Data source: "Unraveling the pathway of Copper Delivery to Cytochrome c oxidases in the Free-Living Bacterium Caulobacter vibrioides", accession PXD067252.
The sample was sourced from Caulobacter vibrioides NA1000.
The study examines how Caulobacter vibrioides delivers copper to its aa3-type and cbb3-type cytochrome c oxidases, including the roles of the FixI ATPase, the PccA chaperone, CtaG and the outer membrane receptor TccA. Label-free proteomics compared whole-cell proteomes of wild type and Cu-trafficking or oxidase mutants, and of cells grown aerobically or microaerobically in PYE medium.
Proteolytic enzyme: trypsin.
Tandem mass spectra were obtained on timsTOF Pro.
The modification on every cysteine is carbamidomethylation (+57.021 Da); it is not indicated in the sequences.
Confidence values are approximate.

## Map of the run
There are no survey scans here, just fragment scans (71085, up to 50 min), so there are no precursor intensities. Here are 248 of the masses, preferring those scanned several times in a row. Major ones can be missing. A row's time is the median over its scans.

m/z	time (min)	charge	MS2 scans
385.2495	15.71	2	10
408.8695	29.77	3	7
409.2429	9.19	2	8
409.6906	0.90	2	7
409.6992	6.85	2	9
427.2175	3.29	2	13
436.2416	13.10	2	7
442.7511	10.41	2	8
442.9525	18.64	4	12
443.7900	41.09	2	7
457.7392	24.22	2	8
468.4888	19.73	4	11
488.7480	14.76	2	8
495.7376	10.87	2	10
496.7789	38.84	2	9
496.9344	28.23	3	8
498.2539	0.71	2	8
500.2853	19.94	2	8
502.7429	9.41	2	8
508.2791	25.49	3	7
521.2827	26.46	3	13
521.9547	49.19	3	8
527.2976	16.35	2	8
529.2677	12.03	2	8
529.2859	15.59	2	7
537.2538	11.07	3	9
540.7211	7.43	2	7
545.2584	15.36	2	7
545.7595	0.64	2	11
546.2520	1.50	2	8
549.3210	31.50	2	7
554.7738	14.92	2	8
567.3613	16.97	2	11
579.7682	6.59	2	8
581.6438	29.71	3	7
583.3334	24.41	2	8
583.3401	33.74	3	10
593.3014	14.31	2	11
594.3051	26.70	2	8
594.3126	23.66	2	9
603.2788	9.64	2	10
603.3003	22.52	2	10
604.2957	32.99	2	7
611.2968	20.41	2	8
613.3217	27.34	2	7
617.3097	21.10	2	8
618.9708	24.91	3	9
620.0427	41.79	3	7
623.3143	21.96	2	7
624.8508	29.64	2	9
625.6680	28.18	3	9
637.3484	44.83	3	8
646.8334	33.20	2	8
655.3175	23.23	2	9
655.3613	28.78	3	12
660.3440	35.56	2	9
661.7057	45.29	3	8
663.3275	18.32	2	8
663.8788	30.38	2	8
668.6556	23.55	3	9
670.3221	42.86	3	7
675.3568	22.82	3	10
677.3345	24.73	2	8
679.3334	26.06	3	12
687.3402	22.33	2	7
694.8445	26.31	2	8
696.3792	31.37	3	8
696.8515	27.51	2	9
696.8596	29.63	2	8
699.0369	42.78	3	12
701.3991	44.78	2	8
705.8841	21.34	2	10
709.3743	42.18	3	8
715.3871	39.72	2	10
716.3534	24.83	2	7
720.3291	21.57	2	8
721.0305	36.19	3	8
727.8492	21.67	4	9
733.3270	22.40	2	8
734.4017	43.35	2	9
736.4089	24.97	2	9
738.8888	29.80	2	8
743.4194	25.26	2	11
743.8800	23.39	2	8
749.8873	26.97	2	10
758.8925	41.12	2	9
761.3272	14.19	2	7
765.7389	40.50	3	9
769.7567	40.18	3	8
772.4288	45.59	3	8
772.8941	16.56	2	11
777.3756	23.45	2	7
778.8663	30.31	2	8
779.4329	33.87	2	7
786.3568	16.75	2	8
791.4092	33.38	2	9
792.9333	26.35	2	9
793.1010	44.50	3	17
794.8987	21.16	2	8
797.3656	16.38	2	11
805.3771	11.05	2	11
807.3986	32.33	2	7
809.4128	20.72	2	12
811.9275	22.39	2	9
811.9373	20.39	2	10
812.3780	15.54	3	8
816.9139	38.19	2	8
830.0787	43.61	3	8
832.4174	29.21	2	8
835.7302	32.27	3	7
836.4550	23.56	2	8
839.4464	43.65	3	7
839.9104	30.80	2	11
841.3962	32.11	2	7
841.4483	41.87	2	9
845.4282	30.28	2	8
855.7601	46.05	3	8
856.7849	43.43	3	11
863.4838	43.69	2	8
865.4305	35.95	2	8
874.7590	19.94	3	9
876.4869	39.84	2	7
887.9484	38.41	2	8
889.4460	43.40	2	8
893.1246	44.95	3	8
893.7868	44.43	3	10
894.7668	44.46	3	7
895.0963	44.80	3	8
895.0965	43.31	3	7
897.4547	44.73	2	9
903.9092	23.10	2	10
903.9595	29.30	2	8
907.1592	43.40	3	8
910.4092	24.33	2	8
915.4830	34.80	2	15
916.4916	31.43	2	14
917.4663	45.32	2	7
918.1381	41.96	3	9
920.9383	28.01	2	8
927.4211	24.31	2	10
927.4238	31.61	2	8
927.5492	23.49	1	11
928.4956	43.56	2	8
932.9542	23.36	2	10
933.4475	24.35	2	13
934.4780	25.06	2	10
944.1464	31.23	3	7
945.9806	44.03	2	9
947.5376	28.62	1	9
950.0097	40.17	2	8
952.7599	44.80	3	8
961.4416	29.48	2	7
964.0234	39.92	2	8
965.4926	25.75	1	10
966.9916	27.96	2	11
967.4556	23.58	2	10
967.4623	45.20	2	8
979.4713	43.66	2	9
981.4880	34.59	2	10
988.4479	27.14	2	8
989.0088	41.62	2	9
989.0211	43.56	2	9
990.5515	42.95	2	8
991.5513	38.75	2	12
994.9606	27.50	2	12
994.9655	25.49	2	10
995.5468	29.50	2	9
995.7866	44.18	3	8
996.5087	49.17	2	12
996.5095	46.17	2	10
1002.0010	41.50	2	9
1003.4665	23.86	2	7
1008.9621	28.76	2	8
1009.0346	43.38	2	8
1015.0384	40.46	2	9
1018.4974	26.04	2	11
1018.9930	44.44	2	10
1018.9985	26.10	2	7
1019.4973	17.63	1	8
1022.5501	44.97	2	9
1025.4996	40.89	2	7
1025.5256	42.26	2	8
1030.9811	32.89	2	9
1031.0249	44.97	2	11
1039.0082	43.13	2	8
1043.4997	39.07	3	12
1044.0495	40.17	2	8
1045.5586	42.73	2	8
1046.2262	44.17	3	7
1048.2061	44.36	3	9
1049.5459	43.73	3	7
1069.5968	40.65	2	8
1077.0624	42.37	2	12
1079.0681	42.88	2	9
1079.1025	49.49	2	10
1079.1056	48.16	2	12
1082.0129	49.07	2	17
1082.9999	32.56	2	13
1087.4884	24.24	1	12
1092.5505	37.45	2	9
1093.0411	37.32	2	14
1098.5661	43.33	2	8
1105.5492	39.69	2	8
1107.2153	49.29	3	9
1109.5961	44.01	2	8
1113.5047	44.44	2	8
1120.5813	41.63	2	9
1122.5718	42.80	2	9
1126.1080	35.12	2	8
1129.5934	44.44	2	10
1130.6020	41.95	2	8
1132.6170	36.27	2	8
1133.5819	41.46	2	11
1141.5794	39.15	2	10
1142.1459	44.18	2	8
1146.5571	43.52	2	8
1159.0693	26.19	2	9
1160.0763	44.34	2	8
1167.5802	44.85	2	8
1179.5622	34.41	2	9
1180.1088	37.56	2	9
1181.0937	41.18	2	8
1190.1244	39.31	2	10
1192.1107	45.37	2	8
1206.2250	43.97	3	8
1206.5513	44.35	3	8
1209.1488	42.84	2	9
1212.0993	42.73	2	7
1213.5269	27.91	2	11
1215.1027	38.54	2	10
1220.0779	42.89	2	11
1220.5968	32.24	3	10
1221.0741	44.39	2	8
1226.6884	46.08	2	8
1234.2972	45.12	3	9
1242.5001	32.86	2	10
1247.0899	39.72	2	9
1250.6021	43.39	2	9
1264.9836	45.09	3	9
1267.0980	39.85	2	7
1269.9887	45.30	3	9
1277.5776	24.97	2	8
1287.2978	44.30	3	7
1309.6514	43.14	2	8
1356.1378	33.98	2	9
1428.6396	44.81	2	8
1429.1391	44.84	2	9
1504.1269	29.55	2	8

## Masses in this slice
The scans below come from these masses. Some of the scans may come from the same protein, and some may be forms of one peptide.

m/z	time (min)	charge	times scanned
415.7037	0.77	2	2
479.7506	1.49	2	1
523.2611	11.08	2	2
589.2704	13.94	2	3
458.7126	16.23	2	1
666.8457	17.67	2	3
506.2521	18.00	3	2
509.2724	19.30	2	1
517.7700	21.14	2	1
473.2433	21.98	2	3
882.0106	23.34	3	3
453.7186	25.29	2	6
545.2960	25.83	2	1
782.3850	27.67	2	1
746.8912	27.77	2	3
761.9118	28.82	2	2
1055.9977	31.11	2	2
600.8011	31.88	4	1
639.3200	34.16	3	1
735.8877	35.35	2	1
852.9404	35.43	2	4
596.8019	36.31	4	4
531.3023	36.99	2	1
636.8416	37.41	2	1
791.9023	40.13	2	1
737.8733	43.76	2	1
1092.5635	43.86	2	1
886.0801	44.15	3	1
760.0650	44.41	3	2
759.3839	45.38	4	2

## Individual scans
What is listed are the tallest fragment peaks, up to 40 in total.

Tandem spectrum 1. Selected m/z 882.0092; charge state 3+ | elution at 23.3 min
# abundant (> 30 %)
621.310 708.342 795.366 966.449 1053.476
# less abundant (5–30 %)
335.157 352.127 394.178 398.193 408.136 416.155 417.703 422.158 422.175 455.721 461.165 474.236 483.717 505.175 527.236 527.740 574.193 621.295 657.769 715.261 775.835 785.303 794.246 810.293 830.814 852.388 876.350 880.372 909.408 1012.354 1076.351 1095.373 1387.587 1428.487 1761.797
Ranking:
  GGDAGM[Oxidation]SSGGGDEYGGGYSGGGSSFGGGQR, 90%
From: Single-stranded DNA-binding protein (ssb, Q9A894)
Matched peaks: 474.236 y5; 621.310 y6; 708.342 y7; 795.366 y8; 398.193 y8++; 852.388 y9; 909.408 y10; 966.449 y11; 483.717 y11++; 1053.476 y12; 527.236 y12++; 1387.587 y16; 775.835 y17++; 505.175 b6; 1428.487 b17; 417.703 y9-H2O++; 574.193 b7-H2O; 1076.351 b13-H2O; 876.350 p-NH3+++; 408.136 internal DEY

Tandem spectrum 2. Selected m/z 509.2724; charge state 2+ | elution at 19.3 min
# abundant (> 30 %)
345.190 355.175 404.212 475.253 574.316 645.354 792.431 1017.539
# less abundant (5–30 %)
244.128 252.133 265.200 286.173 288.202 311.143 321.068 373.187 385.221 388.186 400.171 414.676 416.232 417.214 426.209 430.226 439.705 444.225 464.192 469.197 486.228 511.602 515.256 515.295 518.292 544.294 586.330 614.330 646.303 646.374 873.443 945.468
Ranking:
  D[Dehydrated]KFAVAAADK, 80%
From: thioredoxin-dependent peroxiredoxin (CCNA_01745, A0A0H3C7B2), if the peptide is right
Matched peaks: 404.212 y4; 475.253 y5; 574.316 y6; 645.354 y7; 792.431 y8; 373.187 b3; 444.225 b4; 614.330 b6; 244.128 y2-H2O; 355.175 b3-H2O; 426.209 b4-H2O; 345.190 a3; 416.232 a4; 1017.539 p

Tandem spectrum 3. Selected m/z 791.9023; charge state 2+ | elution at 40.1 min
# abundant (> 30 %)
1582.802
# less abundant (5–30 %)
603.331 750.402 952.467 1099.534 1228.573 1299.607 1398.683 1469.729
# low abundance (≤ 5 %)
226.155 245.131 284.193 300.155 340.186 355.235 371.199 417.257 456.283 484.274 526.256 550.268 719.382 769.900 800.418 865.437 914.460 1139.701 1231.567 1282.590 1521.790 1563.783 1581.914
Ranking:
  LAVAEFSDFWNRK, 99%
From: Stalk cross-band protein StpD (stpD, A0A0H3C9Z9)
Matched peaks: 417.257 y3; 603.331 y4; 750.402 y5; 865.437 y6; 952.467 y7; 1099.534 y8; 550.268 y8++; 1228.573 y9; 1299.607 y10; 1398.683 y11; 1469.729 y12; 284.193 b3; 355.235 b4; 484.274 b5; 1282.590 y10-NH3; 456.283 a5; 1582.802 p; 300.155 internal VAE

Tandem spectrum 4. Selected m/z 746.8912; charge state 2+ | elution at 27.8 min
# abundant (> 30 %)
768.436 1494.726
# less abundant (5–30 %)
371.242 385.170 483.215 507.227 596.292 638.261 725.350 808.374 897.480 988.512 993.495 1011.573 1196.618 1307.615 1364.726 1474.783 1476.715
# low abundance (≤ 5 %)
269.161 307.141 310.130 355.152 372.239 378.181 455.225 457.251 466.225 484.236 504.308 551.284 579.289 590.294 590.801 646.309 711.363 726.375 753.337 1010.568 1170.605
Ranking:
  AGPAGELEPQATPVR, 50%
  AGPADALEPQATPVR, 45%
Another sequence also explains some of the peaks.
From: Disulfide bond formation protein B (CCNA_02279, A0A0H3CBN9), if the peptide is right
Matched peaks, taking the likeliest candidate: 371.242 y3; 768.436 y7; 897.480 y8; 1010.568 y9; 1196.618 y11; 1364.726 y13; 711.363 y14++; 483.215 b6; 725.350 b8; 590.294 y11-NH3++; 455.225 a6; 590.801 y11-NH3++ isotope

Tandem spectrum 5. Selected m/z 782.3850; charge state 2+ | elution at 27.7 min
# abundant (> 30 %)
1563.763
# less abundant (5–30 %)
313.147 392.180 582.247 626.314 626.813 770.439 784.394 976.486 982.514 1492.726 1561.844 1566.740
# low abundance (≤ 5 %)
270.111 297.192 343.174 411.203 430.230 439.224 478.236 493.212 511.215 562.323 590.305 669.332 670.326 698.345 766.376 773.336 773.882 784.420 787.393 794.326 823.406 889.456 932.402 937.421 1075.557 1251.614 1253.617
Ranking:
  APGSPGDPDVQIDPAK, 90%
From: Probable membrane transporter protein (CCNA_02955, A0A0H3CBV7)
Matched peaks: 430.230 y4; 770.439 y7; 982.514 y9; 1251.614 y12; 626.314 y12++; 698.345 y14++; 1492.726 y15; 313.147 b4; 582.247 b7; 794.326 b9; 297.192 y3-H2O; 773.882 p-NH3++; 1563.763 p; 511.215 internal PGSPGD; 626.813 y12++ isotope

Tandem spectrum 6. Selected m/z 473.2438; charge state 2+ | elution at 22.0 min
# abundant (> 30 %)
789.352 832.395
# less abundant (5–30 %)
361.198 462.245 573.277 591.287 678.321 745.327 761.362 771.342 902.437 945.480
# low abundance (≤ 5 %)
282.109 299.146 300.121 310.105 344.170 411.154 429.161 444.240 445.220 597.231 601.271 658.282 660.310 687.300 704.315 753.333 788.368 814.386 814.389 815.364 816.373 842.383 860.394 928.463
Ranking:
  IAT[Dehydrated]SETWR, 90%
From: Single-stranded DNA-binding protein (ssb, Q9A894)
Matched peaks: 361.198 y2; 462.245 y3; 591.287 y4; 678.321 y5; 761.362 y6; 832.395 y7; 344.170 y2-NH3; 444.240 y3-H2O; 445.220 y3-NH3; 573.277 y4-H2O; 660.310 y5-H2O; 814.386 y7-H2O; 815.364 y7-NH3; 945.480 p; 282.109 internal T[Dehydrated]SE-H2O; 300.121 internal T[Dehydrated]SE

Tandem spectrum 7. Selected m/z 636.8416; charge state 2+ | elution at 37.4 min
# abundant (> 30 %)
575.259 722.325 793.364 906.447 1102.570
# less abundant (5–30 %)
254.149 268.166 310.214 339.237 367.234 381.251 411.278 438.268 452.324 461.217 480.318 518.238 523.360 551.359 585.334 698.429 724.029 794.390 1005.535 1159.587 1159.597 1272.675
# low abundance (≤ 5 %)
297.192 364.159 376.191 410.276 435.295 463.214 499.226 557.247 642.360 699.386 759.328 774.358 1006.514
Ranking:
  IGPVLAFGGPCGK, 99%
From: Stalk cross-band protein StpD (stpD, A0A0H3C9Z9)
Matched peaks: 364.159 y3; 461.217 y4; 518.238 y5; 575.259 y6; 722.325 y7; 793.364 y8; 906.447 y9; 1102.570 y11; 1159.597 y12; 268.166 b3; 367.234 b4; 480.318 b5; 551.359 b6; 698.429 b7; 339.237 a4; 452.324 a5; 523.360 a6; 1272.675 p; 254.149 internal GPV; 310.214 internal PVL; 381.251 internal PVLA; 585.334 internal PVLAFG

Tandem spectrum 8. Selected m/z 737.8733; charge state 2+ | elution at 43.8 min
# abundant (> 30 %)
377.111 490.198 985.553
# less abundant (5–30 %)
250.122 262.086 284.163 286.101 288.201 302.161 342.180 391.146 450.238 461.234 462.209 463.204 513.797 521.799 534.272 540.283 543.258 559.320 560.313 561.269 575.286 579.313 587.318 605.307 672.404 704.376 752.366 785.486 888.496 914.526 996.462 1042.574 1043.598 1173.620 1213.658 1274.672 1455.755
Ranking:
  TCDLPALVAMDLR, 99%
From: GntR-family transcriptional regulator (CCNA_02744, A0A0H3CAL5)
Matched peaks: 288.201 y2; 534.272 y4; 605.307 y5; 704.376 y6; 888.496 y8; 985.553 y9; 1213.658 y11; 262.086 b2; 377.111 b3; 490.198 b4
Probable second peptide in the scan: TVTMQELINNIAK/2 at m/z 737.90, with 559.320 y5; 561.269 b5; 672.404 y6; 785.486 y7; 914.526 y8; 1274.672 y11

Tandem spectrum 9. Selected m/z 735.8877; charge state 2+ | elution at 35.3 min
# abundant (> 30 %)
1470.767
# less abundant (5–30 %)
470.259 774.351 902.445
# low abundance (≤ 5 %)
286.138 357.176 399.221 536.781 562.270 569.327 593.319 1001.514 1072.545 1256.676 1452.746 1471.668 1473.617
Ranking:
  DVALAVKPDWSNR, 99%
From: thioredoxin-dependent peroxiredoxin (CCNA_01745, A0A0H3C7B2)
Matched peaks: 562.270 y4; 774.351 y6; 902.445 y7; 1001.514 y8; 1072.545 y9; 536.781 y9++; 593.319 y10++; 1256.676 y11; 286.138 b3; 399.221 b4; 470.259 b5; 569.327 b6; 1470.767 p

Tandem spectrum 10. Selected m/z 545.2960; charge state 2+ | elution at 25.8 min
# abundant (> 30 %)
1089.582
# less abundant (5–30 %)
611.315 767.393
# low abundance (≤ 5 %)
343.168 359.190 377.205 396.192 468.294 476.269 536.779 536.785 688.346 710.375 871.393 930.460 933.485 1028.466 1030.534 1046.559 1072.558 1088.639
Ranking:
  RGELTMLGGR, 75%
From: Single-stranded DNA-binding protein (ssb, Q9A894), if the peptide is right
Matched peaks: 933.485 y9; 343.168 b3; 688.346 b6; 536.785 p-NH3++; 1089.582 p

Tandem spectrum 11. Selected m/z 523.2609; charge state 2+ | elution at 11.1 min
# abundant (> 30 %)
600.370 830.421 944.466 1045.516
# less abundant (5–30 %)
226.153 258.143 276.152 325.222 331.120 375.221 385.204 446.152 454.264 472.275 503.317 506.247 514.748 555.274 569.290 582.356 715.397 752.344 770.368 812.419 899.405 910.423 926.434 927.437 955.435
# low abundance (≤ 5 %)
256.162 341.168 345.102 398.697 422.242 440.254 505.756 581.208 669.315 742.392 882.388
Ranking:
  TNDDPKVEK, 99%
From: Disulfide bond formation protein B (CCNA_02279, A0A0H3CBN9)
Matched peaks: 276.152 y2; 375.221 y3; 503.317 y4; 600.370 y5; 715.397 y6; 830.421 y7; 944.466 y8; 331.120 b3; 446.152 b4; 770.368 b7; 899.405 b8; 258.143 y2-H2O; 582.356 y5-H2O; 812.419 y7-H2O; 927.437 y8-NH3; 752.344 b7-H2O; 882.388 b8-NH3; 514.748 p-NH3++; 1045.516 p; 226.153 internal PK; 325.222 internal PKV; 345.102 internal NDD; 454.264 internal PKVE

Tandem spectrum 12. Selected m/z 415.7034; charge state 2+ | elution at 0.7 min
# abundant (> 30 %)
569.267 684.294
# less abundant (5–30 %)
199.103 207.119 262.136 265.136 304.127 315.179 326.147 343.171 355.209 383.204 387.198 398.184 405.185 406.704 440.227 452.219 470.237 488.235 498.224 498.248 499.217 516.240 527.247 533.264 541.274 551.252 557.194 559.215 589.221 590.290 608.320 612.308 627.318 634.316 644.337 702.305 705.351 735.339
Ranking:
  GERPEDK, 99%
From: Stalk cross-band protein StpD (stpD, A0A0H3C9Z9)
Matched peaks: 262.136 y2; 488.235 y4; 644.337 y5; 387.198 y6++; 343.171 b3; 440.227 b4; 569.267 b5; 684.294 b6; 627.318 y5-NH3; 326.147 b3-NH3; 551.252 b5-H2O; 315.179 a3; 541.274 a5; 406.704 p-H2O++; 383.204 internal ERP

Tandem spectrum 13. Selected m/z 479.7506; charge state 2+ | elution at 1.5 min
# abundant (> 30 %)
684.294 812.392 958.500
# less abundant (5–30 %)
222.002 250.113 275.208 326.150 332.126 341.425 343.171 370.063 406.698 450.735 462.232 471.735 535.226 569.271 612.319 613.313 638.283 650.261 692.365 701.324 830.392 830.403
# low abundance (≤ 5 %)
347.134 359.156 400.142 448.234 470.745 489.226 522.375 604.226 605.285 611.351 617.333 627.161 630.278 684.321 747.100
Relative to scan 12, this peptide measures about 128.09 Da heavier. Recurring here: scan 12's b3, b5 and b6.
Ranking:
  GERPEDKK, 95%
From: Stalk cross-band protein StpD (stpD, A0A0H3C9Z9)
Matched peaks: 275.208 y2; 343.171 b3; 569.271 b5; 684.294 b6; 812.392 b7; 406.698 b7++; 326.150 b3-NH3; 470.745 p-H2O++; 958.500 p

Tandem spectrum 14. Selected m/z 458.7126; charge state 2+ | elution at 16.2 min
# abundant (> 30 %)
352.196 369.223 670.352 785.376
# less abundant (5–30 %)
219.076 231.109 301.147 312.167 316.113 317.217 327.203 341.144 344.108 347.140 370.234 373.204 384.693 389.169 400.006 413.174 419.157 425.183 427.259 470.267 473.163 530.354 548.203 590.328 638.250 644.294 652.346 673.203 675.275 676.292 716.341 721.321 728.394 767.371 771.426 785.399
Ranking:
  MDAETPPR, 99%
From: FeaR-family transcriptional regulator (CCNA_00750, A0A0H3C670)
Matched peaks: 369.223 y3; 470.267 y4; 670.352 y6; 785.376 y7; 548.203 b5; 352.196 y3-NH3; 652.346 y6-H2O; 767.371 y7-H2O; 219.076 a2; 316.113 internal DAE

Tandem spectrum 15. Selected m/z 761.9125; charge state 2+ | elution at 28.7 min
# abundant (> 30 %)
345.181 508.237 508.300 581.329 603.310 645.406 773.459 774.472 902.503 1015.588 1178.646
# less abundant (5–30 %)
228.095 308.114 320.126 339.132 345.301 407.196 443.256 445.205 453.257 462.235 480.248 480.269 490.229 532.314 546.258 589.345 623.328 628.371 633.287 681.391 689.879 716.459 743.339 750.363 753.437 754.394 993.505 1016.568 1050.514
Ranking:
  GSTVYIEGALQTRK, 99%
From: Single-stranded DNA-binding protein (ssb, Q9A894)
Matched peaks: 532.314 y4; 645.406 y5; 773.459 y7; 902.503 y8; 1015.588 y9; 508.300 y9++; 1178.646 y10; 689.879 y12++; 345.181 b4; 508.237 b5; 750.363 b7; 628.371 y5-NH3; 228.095 b3-H2O; 490.229 b5-H2O; 603.310 b6-H2O

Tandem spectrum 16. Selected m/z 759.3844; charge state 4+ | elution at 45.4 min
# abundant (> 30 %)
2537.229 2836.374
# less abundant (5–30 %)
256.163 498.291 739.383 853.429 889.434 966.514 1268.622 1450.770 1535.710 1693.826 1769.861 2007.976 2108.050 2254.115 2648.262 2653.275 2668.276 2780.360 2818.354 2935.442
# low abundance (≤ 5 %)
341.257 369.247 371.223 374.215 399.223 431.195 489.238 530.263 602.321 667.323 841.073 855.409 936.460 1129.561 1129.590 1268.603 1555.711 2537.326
Ranking:
  VVGLEPGEFVHTFGDAHLYLNHLDQAR, 99%
From: Thymidylate synthase (thyA, Q9A6H0)
Matched peaks: 374.215 y3; 489.238 y4; 602.321 y5; 739.383 y6; 853.429 y7; 966.514 y8; 1129.561 y9; 1450.770 y12; 1769.861 y15; 2007.976 y17; 2254.115 y19; 2537.229 y22; 889.434 y23+++; 2836.374 y25; 2935.442 y26; 256.163 b3; 369.247 b4; 498.291 b5; 2648.262 y23-H2O; 2818.354 y25-H2O; 399.223 internal VGLE; 530.263 internal PGEFV; 667.323 internal PGEFVH

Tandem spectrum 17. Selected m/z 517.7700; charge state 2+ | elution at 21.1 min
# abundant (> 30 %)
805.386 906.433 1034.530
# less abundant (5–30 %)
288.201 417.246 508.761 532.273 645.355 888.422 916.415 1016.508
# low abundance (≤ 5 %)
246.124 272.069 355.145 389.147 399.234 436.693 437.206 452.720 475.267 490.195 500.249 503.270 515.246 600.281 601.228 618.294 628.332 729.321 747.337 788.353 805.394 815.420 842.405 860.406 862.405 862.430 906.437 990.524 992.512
Ranking:
  KTCLDELR, 99%
From: Stalk cross-band protein StpD (stpD, A0A0H3C9Z9)
Matched peaks: 288.201 y2; 417.246 y3; 532.273 y4; 645.355 y5; 805.386 y6; 906.437 y7; 503.270 b4; 618.294 b5; 747.337 b6; 860.406 b7; 399.234 y3-H2O; 515.246 y4-NH3; 628.332 y5-NH3; 788.353 y6-NH3; 888.422 y7-H2O; 600.281 b5-H2O; 729.321 b6-H2O; 842.405 b7-H2O; 475.267 a4; 508.761 p-H2O++; 1034.530 p; 389.147 internal CLD; 490.195 internal TCLD

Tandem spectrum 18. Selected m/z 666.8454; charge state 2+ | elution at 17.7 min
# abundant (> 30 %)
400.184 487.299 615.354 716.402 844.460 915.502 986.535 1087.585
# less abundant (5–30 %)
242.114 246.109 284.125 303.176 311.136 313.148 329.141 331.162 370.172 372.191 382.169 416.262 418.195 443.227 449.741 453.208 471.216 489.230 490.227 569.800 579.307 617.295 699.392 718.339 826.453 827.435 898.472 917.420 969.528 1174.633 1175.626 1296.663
Ranking:
  SASTAAQTQALQR, 99%
From: Outer membrane protein oprM (CCNA_03299, A0A0H3CB93)
Matched peaks: 303.176 y2; 416.262 y3; 487.299 y4; 615.354 y5; 716.402 y6; 844.460 y7; 915.502 y8; 986.535 y9; 1087.585 y10; 1174.633 y11; 246.109 b3; 418.195 b5; 489.230 b6; 617.295 b7; 718.339 b8; 917.420 b10; 699.392 y6-NH3; 826.453 y7-H2O; 827.435 y7-NH3; 898.472 y8-NH3; 449.741 y8-NH3++; 969.528 y9-NH3; 579.307 y11-NH3++; 329.141 b4-H2O; 400.184 b5-H2O; 471.216 b6-H2O; 331.162 internal ASTA

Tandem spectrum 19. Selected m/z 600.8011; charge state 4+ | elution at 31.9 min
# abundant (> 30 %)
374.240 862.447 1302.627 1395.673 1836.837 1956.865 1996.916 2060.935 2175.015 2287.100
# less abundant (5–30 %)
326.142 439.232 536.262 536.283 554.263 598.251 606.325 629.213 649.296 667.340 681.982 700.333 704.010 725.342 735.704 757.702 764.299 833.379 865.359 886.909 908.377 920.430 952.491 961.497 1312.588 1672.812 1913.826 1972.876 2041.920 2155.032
Ranking:
  ILLSHTDGNFM[Oxidation]GHVQQTMGAVK, 90%
From: thioredoxin-dependent peroxiredoxin (CCNA_01745, A0A0H3C7B2)
Matched peaks: 374.240 y4; 606.325 y6; 862.447 y8; 961.497 y9; 725.342 y13++; 1836.837 y17; 2060.935 y19; 2287.100 y21; 1302.627 b12; 2155.032 b20; 1956.865 y18-NH3; 439.232 internal LSHT

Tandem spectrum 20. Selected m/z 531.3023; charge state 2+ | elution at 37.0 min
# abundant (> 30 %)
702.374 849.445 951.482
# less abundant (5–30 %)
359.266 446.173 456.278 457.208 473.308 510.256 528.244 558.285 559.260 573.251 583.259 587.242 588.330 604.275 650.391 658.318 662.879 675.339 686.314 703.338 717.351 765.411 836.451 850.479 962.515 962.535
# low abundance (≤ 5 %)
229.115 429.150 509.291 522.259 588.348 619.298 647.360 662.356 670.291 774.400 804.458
Ranking:
  VIFNDNLVK, 99%
From: Single-stranded DNA-binding protein (ssb, Q9A894)
Matched peaks: 359.266 y3; 473.308 y4; 588.330 y5; 702.374 y6; 849.445 y7; 962.535 y8; 703.338 b6; 456.278 y4-NH3; 686.314 b6-NH3

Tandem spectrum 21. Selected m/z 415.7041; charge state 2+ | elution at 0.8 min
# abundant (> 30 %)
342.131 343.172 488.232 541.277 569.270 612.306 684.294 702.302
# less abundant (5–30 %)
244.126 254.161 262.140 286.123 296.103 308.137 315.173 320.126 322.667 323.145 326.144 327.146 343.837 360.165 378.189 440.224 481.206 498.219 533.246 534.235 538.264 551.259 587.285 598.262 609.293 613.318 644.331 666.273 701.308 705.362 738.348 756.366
The same precursor as scan 12 and at about the same time. The peaks in common include scan 12's b3, b4, b5, b6, y2, y4 and y5.
Ranking:
  GERPEDK, 98%
From: Stalk cross-band protein StpD (stpD, A0A0H3C9Z9)
Matched peaks: 262.140 y2; 488.232 y4; 644.331 y5; 322.667 y5++; 343.172 b3; 440.224 b4; 569.270 b5; 684.294 b6; 244.126 y2-H2O; 756.366 y6-NH3; 378.189 y6-H2O++; 326.144 b3-NH3; 551.259 b5-H2O; 666.273 b6-H2O; 315.173 a3; 254.161 internal RP; 342.131 internal PED

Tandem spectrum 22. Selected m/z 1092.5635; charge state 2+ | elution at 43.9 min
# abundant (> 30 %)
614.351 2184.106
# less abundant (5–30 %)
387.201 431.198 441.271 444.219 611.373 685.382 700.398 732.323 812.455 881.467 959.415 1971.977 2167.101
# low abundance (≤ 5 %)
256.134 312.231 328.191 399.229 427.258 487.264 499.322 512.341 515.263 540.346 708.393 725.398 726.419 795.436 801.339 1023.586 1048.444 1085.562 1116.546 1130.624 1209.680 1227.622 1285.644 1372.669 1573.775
Ranking:
  LVLDVANSSGLEDWAPELQK, 90%
From: GntR-family transcriptional regulator (CCNA_02744, A0A0H3CAL5)
Matched peaks: 614.351 y5; 685.382 y6; 1285.644 y11; 1372.669 y12; 1573.775 y14; 1971.977 y18; 441.271 b4; 540.346 b5; 611.373 b6; 812.455 b8; 708.393 b7-NH3; 795.436 b8-NH3; 881.467 b9-H2O; 512.341 a5; 427.258 internal VLDV

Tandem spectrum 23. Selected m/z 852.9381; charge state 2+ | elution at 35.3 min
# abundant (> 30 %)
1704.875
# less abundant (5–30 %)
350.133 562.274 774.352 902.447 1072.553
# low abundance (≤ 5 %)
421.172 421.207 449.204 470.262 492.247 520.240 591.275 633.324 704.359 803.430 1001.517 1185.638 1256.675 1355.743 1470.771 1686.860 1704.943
Relative to scan 9, this peptide measures about 234.10 Da heavier. The peaks in common include that scan's y4, y6, y7, y8, y9 and y11. Shifted by that mass: scan 9's b3 to 520.240 (b5 here), b4 to 633.324 (b6 here), b5 to 704.359 (b7 here), b6 to 803.430 (b8 here).
Ranking:
  AYDVALAVKPDWSNR, 99%
From: thioredoxin-dependent peroxiredoxin (CCNA_01745, A0A0H3C7B2)
Matched peaks: 562.274 y4; 774.352 y6; 902.447 y7; 1001.517 y8; 1072.553 y9; 1185.638 y10; 1256.675 y11; 1355.743 y12; 1470.771 y13; 350.133 b3; 449.204 b4; 520.240 b5; 633.324 b6; 704.359 b7; 803.430 b8; 421.207 a4; 492.247 a5; 1704.875 p

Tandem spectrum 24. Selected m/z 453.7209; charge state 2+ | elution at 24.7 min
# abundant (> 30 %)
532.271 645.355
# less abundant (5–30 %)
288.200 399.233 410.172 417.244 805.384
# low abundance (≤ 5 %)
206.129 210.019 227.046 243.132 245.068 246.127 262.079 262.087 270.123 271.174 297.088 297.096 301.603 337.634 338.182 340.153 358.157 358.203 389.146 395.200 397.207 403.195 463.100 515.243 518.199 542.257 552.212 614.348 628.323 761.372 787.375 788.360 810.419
Relative to scan 17, this peptide measures about 128.10 Da lighter. The peaks in common include scan 17's y2, y3, y4, y5 and y6.
Ranking:
  TCLDELR, 99%
From: Stalk cross-band protein StpD (stpD, A0A0H3C9Z9)
Matched peaks: 288.200 y2; 417.244 y3; 532.271 y4; 645.355 y5; 805.384 y6; 403.195 y6++; 262.087 b2; 271.174 y2-NH3; 399.233 y3-H2O; 515.243 y4-NH3; 628.323 y5-NH3; 787.375 y6-H2O; 788.360 y6-NH3; 243.132 internal EL; 358.157 internal LDE; 389.146 internal CLD

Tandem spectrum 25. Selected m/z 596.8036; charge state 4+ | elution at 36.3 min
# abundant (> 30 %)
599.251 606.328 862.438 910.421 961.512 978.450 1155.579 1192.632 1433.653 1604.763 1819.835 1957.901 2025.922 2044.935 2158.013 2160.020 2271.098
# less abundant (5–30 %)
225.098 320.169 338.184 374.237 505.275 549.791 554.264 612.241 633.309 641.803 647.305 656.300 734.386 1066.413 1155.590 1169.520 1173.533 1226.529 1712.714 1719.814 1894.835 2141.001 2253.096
Compared with scan 19, this peptide measures about 15.99 Da lighter. The peaks in common include scan 19's y4, y6, y8 and y9. Moved by the same mass: scan 19's y19 to 2044.935, y21 to 2271.098.
Ranking:
  ILLSHTDGNFMGHVQQTMGAVK, 99%
From: thioredoxin-dependent peroxiredoxin (CCNA_01745, A0A0H3C7B2)
Matched peaks: 374.237 y4; 505.275 y5; 606.328 y6; 734.386 y7; 862.438 y8; 961.512 y9; 1155.590 y11; 1604.763 y15; 1957.901 y18; 2044.935 y19; 2158.013 y20; 2271.098 y21; 2141.001 y20-NH3; 2253.096 y21-H2O; 225.098 internal SH; 320.169 internal LSH-H2O; 338.184 internal LSH

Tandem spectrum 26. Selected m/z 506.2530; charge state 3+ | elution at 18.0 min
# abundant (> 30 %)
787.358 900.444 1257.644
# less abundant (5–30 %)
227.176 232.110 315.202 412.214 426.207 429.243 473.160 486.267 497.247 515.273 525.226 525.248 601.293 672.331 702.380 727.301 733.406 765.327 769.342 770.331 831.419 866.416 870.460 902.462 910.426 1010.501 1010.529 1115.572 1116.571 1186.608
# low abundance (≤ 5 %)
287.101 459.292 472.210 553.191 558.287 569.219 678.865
Ranking:
  CVAASSAHSGELVTK, 90%
From: Stalk cross-band protein StpD (stpD, A0A0H3C9Z9)
Matched peaks: 733.406 y7; 870.460 y8; 1115.572 y11; 558.287 y11++; 1186.608 y12; 1257.644 y13; 678.865 y14++; 1010.529 y10-H2O; 232.110 a2

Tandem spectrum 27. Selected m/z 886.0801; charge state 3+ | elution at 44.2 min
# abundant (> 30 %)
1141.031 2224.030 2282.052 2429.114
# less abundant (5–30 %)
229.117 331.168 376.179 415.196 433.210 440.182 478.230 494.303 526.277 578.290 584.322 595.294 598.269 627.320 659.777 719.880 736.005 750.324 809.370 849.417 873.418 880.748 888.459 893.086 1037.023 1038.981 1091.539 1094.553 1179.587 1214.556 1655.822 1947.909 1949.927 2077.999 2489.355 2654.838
Ranking:
  DLFGFEYEDFTLEGYQAHPHIK, 90%
From: Thymidylate synthase (thyA, Q9A6H0)
Matched peaks: 494.303 y4; 1179.587 y10; 1655.822 y14; 1947.909 y16; 1038.981 y17++; 2224.030 y18; 1141.031 y19++; 1214.556 y20++; 229.117 b2; 433.210 b4; 415.196 b4-H2O; 440.182 internal FEY

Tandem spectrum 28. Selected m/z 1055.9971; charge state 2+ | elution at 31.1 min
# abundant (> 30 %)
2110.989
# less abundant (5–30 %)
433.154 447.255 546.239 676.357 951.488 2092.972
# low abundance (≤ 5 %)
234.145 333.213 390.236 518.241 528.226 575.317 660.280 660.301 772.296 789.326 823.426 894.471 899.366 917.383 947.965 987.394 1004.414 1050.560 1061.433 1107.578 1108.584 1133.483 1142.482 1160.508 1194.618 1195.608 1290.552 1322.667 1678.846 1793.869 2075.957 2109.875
Ranking:
  TDTDINEQSGVGAFTQGGVSK, 99%
From: Outer membrane protein oprM (CCNA_03299, A0A0H3CB93)
Matched peaks: 234.145 y2; 333.213 y3; 390.236 y4; 447.255 y5; 575.317 y6; 676.357 y7; 823.426 y8; 894.471 y9; 951.488 y10; 1050.560 y11; 1107.578 y12; 1194.618 y13; 1322.667 y14; 1678.846 y17; 1793.869 y18; 947.965 y19++; 433.154 b4; 546.239 b5; 660.280 b6; 789.326 b7; 917.383 b8; 1004.414 b9; 1061.433 b10; 1160.508 b11; 528.226 b5-H2O; 772.296 b7-NH3; 899.366 b8-H2O; 987.394 b9-NH3; 1142.482 b11-H2O; 2110.989 p

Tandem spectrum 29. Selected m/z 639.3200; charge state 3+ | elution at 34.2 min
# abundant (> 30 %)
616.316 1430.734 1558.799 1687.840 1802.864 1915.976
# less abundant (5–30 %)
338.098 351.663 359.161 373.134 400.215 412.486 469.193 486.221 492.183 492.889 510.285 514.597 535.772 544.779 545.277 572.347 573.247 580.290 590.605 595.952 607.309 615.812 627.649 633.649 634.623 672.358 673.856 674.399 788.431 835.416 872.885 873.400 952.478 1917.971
Ranking:
  LDEQSLAAHYDTGLAGVR, 99%
From: GntR-family transcriptional regulator (CCNA_02744, A0A0H3CAL5)
Matched peaks: 572.347 y6; 788.431 y8; 544.779 y10++; 580.290 y11++; 615.812 y12++; 672.358 y13++; 1430.734 y14; 1558.799 y15; 1687.840 y16; 1802.864 y17; 486.221 b4; 573.247 b5; 535.772 y10-H2O++; 607.309 y12-NH3++; 835.416 y16-H2O++; 469.193 b4-NH3; 633.649 p-NH3+++; 373.134 internal DEQ

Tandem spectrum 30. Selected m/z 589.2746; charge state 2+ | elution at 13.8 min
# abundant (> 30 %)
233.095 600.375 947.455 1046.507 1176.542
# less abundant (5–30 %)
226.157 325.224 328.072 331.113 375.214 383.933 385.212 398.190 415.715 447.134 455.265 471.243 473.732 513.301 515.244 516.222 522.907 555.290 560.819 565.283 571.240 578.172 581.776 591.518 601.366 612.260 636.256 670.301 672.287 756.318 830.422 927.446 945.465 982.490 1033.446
Relative to scan 11, this peptide measures about 132.03 Da heavier. Shared peaks include that scan's y5 and y7. Moved by the same mass: that scan's b4 to 578.172 (b5 here).
Ranking:
  MTN[Deamidated]DDPKVEK, 98%
From: Disulfide bond formation protein B (CCNA_02279, A0A0H3CBN9)
Matched peaks: 600.375 y5; 830.422 y7; 415.715 y7++; 945.465 y8; 1046.507 y9; 233.095 b2; 578.172 b5; 516.222 b9++; 927.446 y8-H2O; 515.244 y9-NH3++; 226.157 internal PK; 325.224 internal PKV; 447.134 internal TN[Deamidated]DD

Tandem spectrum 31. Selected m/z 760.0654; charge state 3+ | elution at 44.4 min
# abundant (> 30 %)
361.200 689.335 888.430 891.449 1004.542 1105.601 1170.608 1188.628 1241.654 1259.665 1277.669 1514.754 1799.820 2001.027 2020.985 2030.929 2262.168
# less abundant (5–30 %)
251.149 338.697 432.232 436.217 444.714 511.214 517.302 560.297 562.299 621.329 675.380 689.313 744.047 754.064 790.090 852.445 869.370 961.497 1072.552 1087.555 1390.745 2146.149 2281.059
Ranking:
  KSFAAGLTDLTTALQAEQAWR, 99%
From: Outer membrane protein oprM (CCNA_03299, A0A0H3CB93)
Matched peaks: 361.200 y2; 432.232 y3; 560.297 y4; 689.335 y5; 888.430 y7; 444.714 y7++; 1072.552 y9; 562.299 b6; 675.380 b7; 891.449 b9; 1004.542 b10; 1105.601 b11; 1277.669 b13; 1390.745 b14; 1188.628 b12-H2O; 1259.665 b13-H2O; 754.064 p-H2O+++

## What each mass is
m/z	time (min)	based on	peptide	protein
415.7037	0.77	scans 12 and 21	GERPEDK	stpD
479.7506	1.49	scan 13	GERPEDKK	stpD
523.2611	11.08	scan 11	TNDDPKVEK	Disulfide bond formation protein B (A0A0H3CBN9)
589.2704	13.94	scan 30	MTN[Deamidated]DDPKVEK	Disulfide bond formation protein B (A0A0H3CBN9)
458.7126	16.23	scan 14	MDAETPPR	FeaR-family transcriptional regulator (A0A0H3C670)
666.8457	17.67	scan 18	SASTAAQTQALQR	Outer membrane protein oprM (A0A0H3CB93)
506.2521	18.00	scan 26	CVAASSAHSGELVTK	stpD
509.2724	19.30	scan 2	D[Dehydrated]KFAVAAADK (uncertain)	thioredoxin-dependent peroxiredoxin (A0A0H3C7B2), if the peptide is right
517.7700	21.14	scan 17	KTCLDELR	stpD
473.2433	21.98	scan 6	IAT[Dehydrated]SETWR	ssb
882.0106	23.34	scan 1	GGDAGM[Oxidation]SSGGGDEYGGGYSGGGSSFGGGQR	ssb
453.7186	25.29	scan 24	TCLDELR	stpD
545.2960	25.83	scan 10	RGELTMLGGR (uncertain)	ssb, if the peptide is right
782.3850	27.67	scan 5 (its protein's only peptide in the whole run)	APGSPGDPDVQIDPAK	Probable membrane transporter protein (A0A0H3CBV7) (rests on one peptide)
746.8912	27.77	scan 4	AGPAGELEPQATPVR (uncertain)	Disulfide bond formation protein B (A0A0H3CBN9), if the peptide is right
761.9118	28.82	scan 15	GSTVYIEGALQTRK	ssb
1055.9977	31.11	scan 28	TDTDINEQSGVGAFTQGGVSK	Outer membrane protein oprM (A0A0H3CB93)
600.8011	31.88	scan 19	ILLSHTDGNFM[Oxidation]GHVQQTMGAVK	thioredoxin-dependent peroxiredoxin (A0A0H3C7B2)
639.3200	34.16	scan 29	LDEQSLAAHYDTGLAGVR	GntR-family transcriptional regulator (A0A0H3CAL5)
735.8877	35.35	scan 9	DVALAVKPDWSNR	thioredoxin-dependent peroxiredoxin (A0A0H3C7B2)
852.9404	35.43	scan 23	AYDVALAVKPDWSNR	thioredoxin-dependent peroxiredoxin (A0A0H3C7B2)
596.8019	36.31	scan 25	ILLSHTDGNFMGHVQQTMGAVK	thioredoxin-dependent peroxiredoxin (A0A0H3C7B2)
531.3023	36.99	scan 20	VIFNDNLVK	ssb
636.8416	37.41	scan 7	IGPVLAFGGPCGK	stpD
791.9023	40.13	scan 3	LAVAEFSDFWNRK	stpD
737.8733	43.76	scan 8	TCDLPALVAMDLR	GntR-family transcriptional regulator (A0A0H3CAL5)
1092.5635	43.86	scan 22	LVLDVANSSGLEDWAPELQK	GntR-family transcriptional regulator (A0A0H3CAL5)
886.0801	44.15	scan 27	DLFGFEYEDFTLEGYQAHPHIK	thyA
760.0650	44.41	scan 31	KSFAAGLTDLTTALQAEQAWR	Outer membrane protein oprM (A0A0H3CB93)
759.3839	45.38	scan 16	VVGLEPGEFVHTFGDAHLYLNHLDQAR	thyA

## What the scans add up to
- Scans 1, 6, 15 and 20: 4 peptides of Single-stranded DNA-binding protein (ssb, Q9A894). These scans cover residues 34-41, 58-66, 75-88 and 118-147 of its 167 residues. Scan 10 may belong here too.
- Scans 3, 7, 12, 13, 17, 21, 24 and 26: 7 peptides of Stalk cross-band protein StpD (stpD, A0A0H3C9Z9). These scans cover residues 71-85, 97-109, 120-127 and 219-238 of its 261 residues.
- Scans 8, 22 and 29: 3 peptides of GntR-family transcriptional regulator (CCNA_02744, A0A0H3CAL5). These scans cover residues 14-33, 55-72 and 145-157 of its 238 residues.
- Scans 9, 19, 23 and 25: 3 peptides of thioredoxin-dependent peroxiredoxin (CCNA_01745, A0A0H3C7B2). These scans cover residues 125-139 and 150-171 of its 177 residues. Scan 2 may belong here too.
- Scans 11 and 30: 2 peptides of Disulfide bond formation protein B (CCNA_02279, A0A0H3CBN9). These scans cover residues 1-10 of its 209 residues. Scan 4 may belong here too.
- Scans 16 and 27: 2 peptides of Thymidylate synthase (thyA, Q9A6H0). These scans cover residues 207-233 and 253-274 of its 279 residues.
- Scans 18, 28 and 31: 3 peptides of Outer membrane protein oprM (CCNA_03299, A0A0H3CB93). These scans cover residues 129-149, 443-463 and 467-479 of its 503 residues.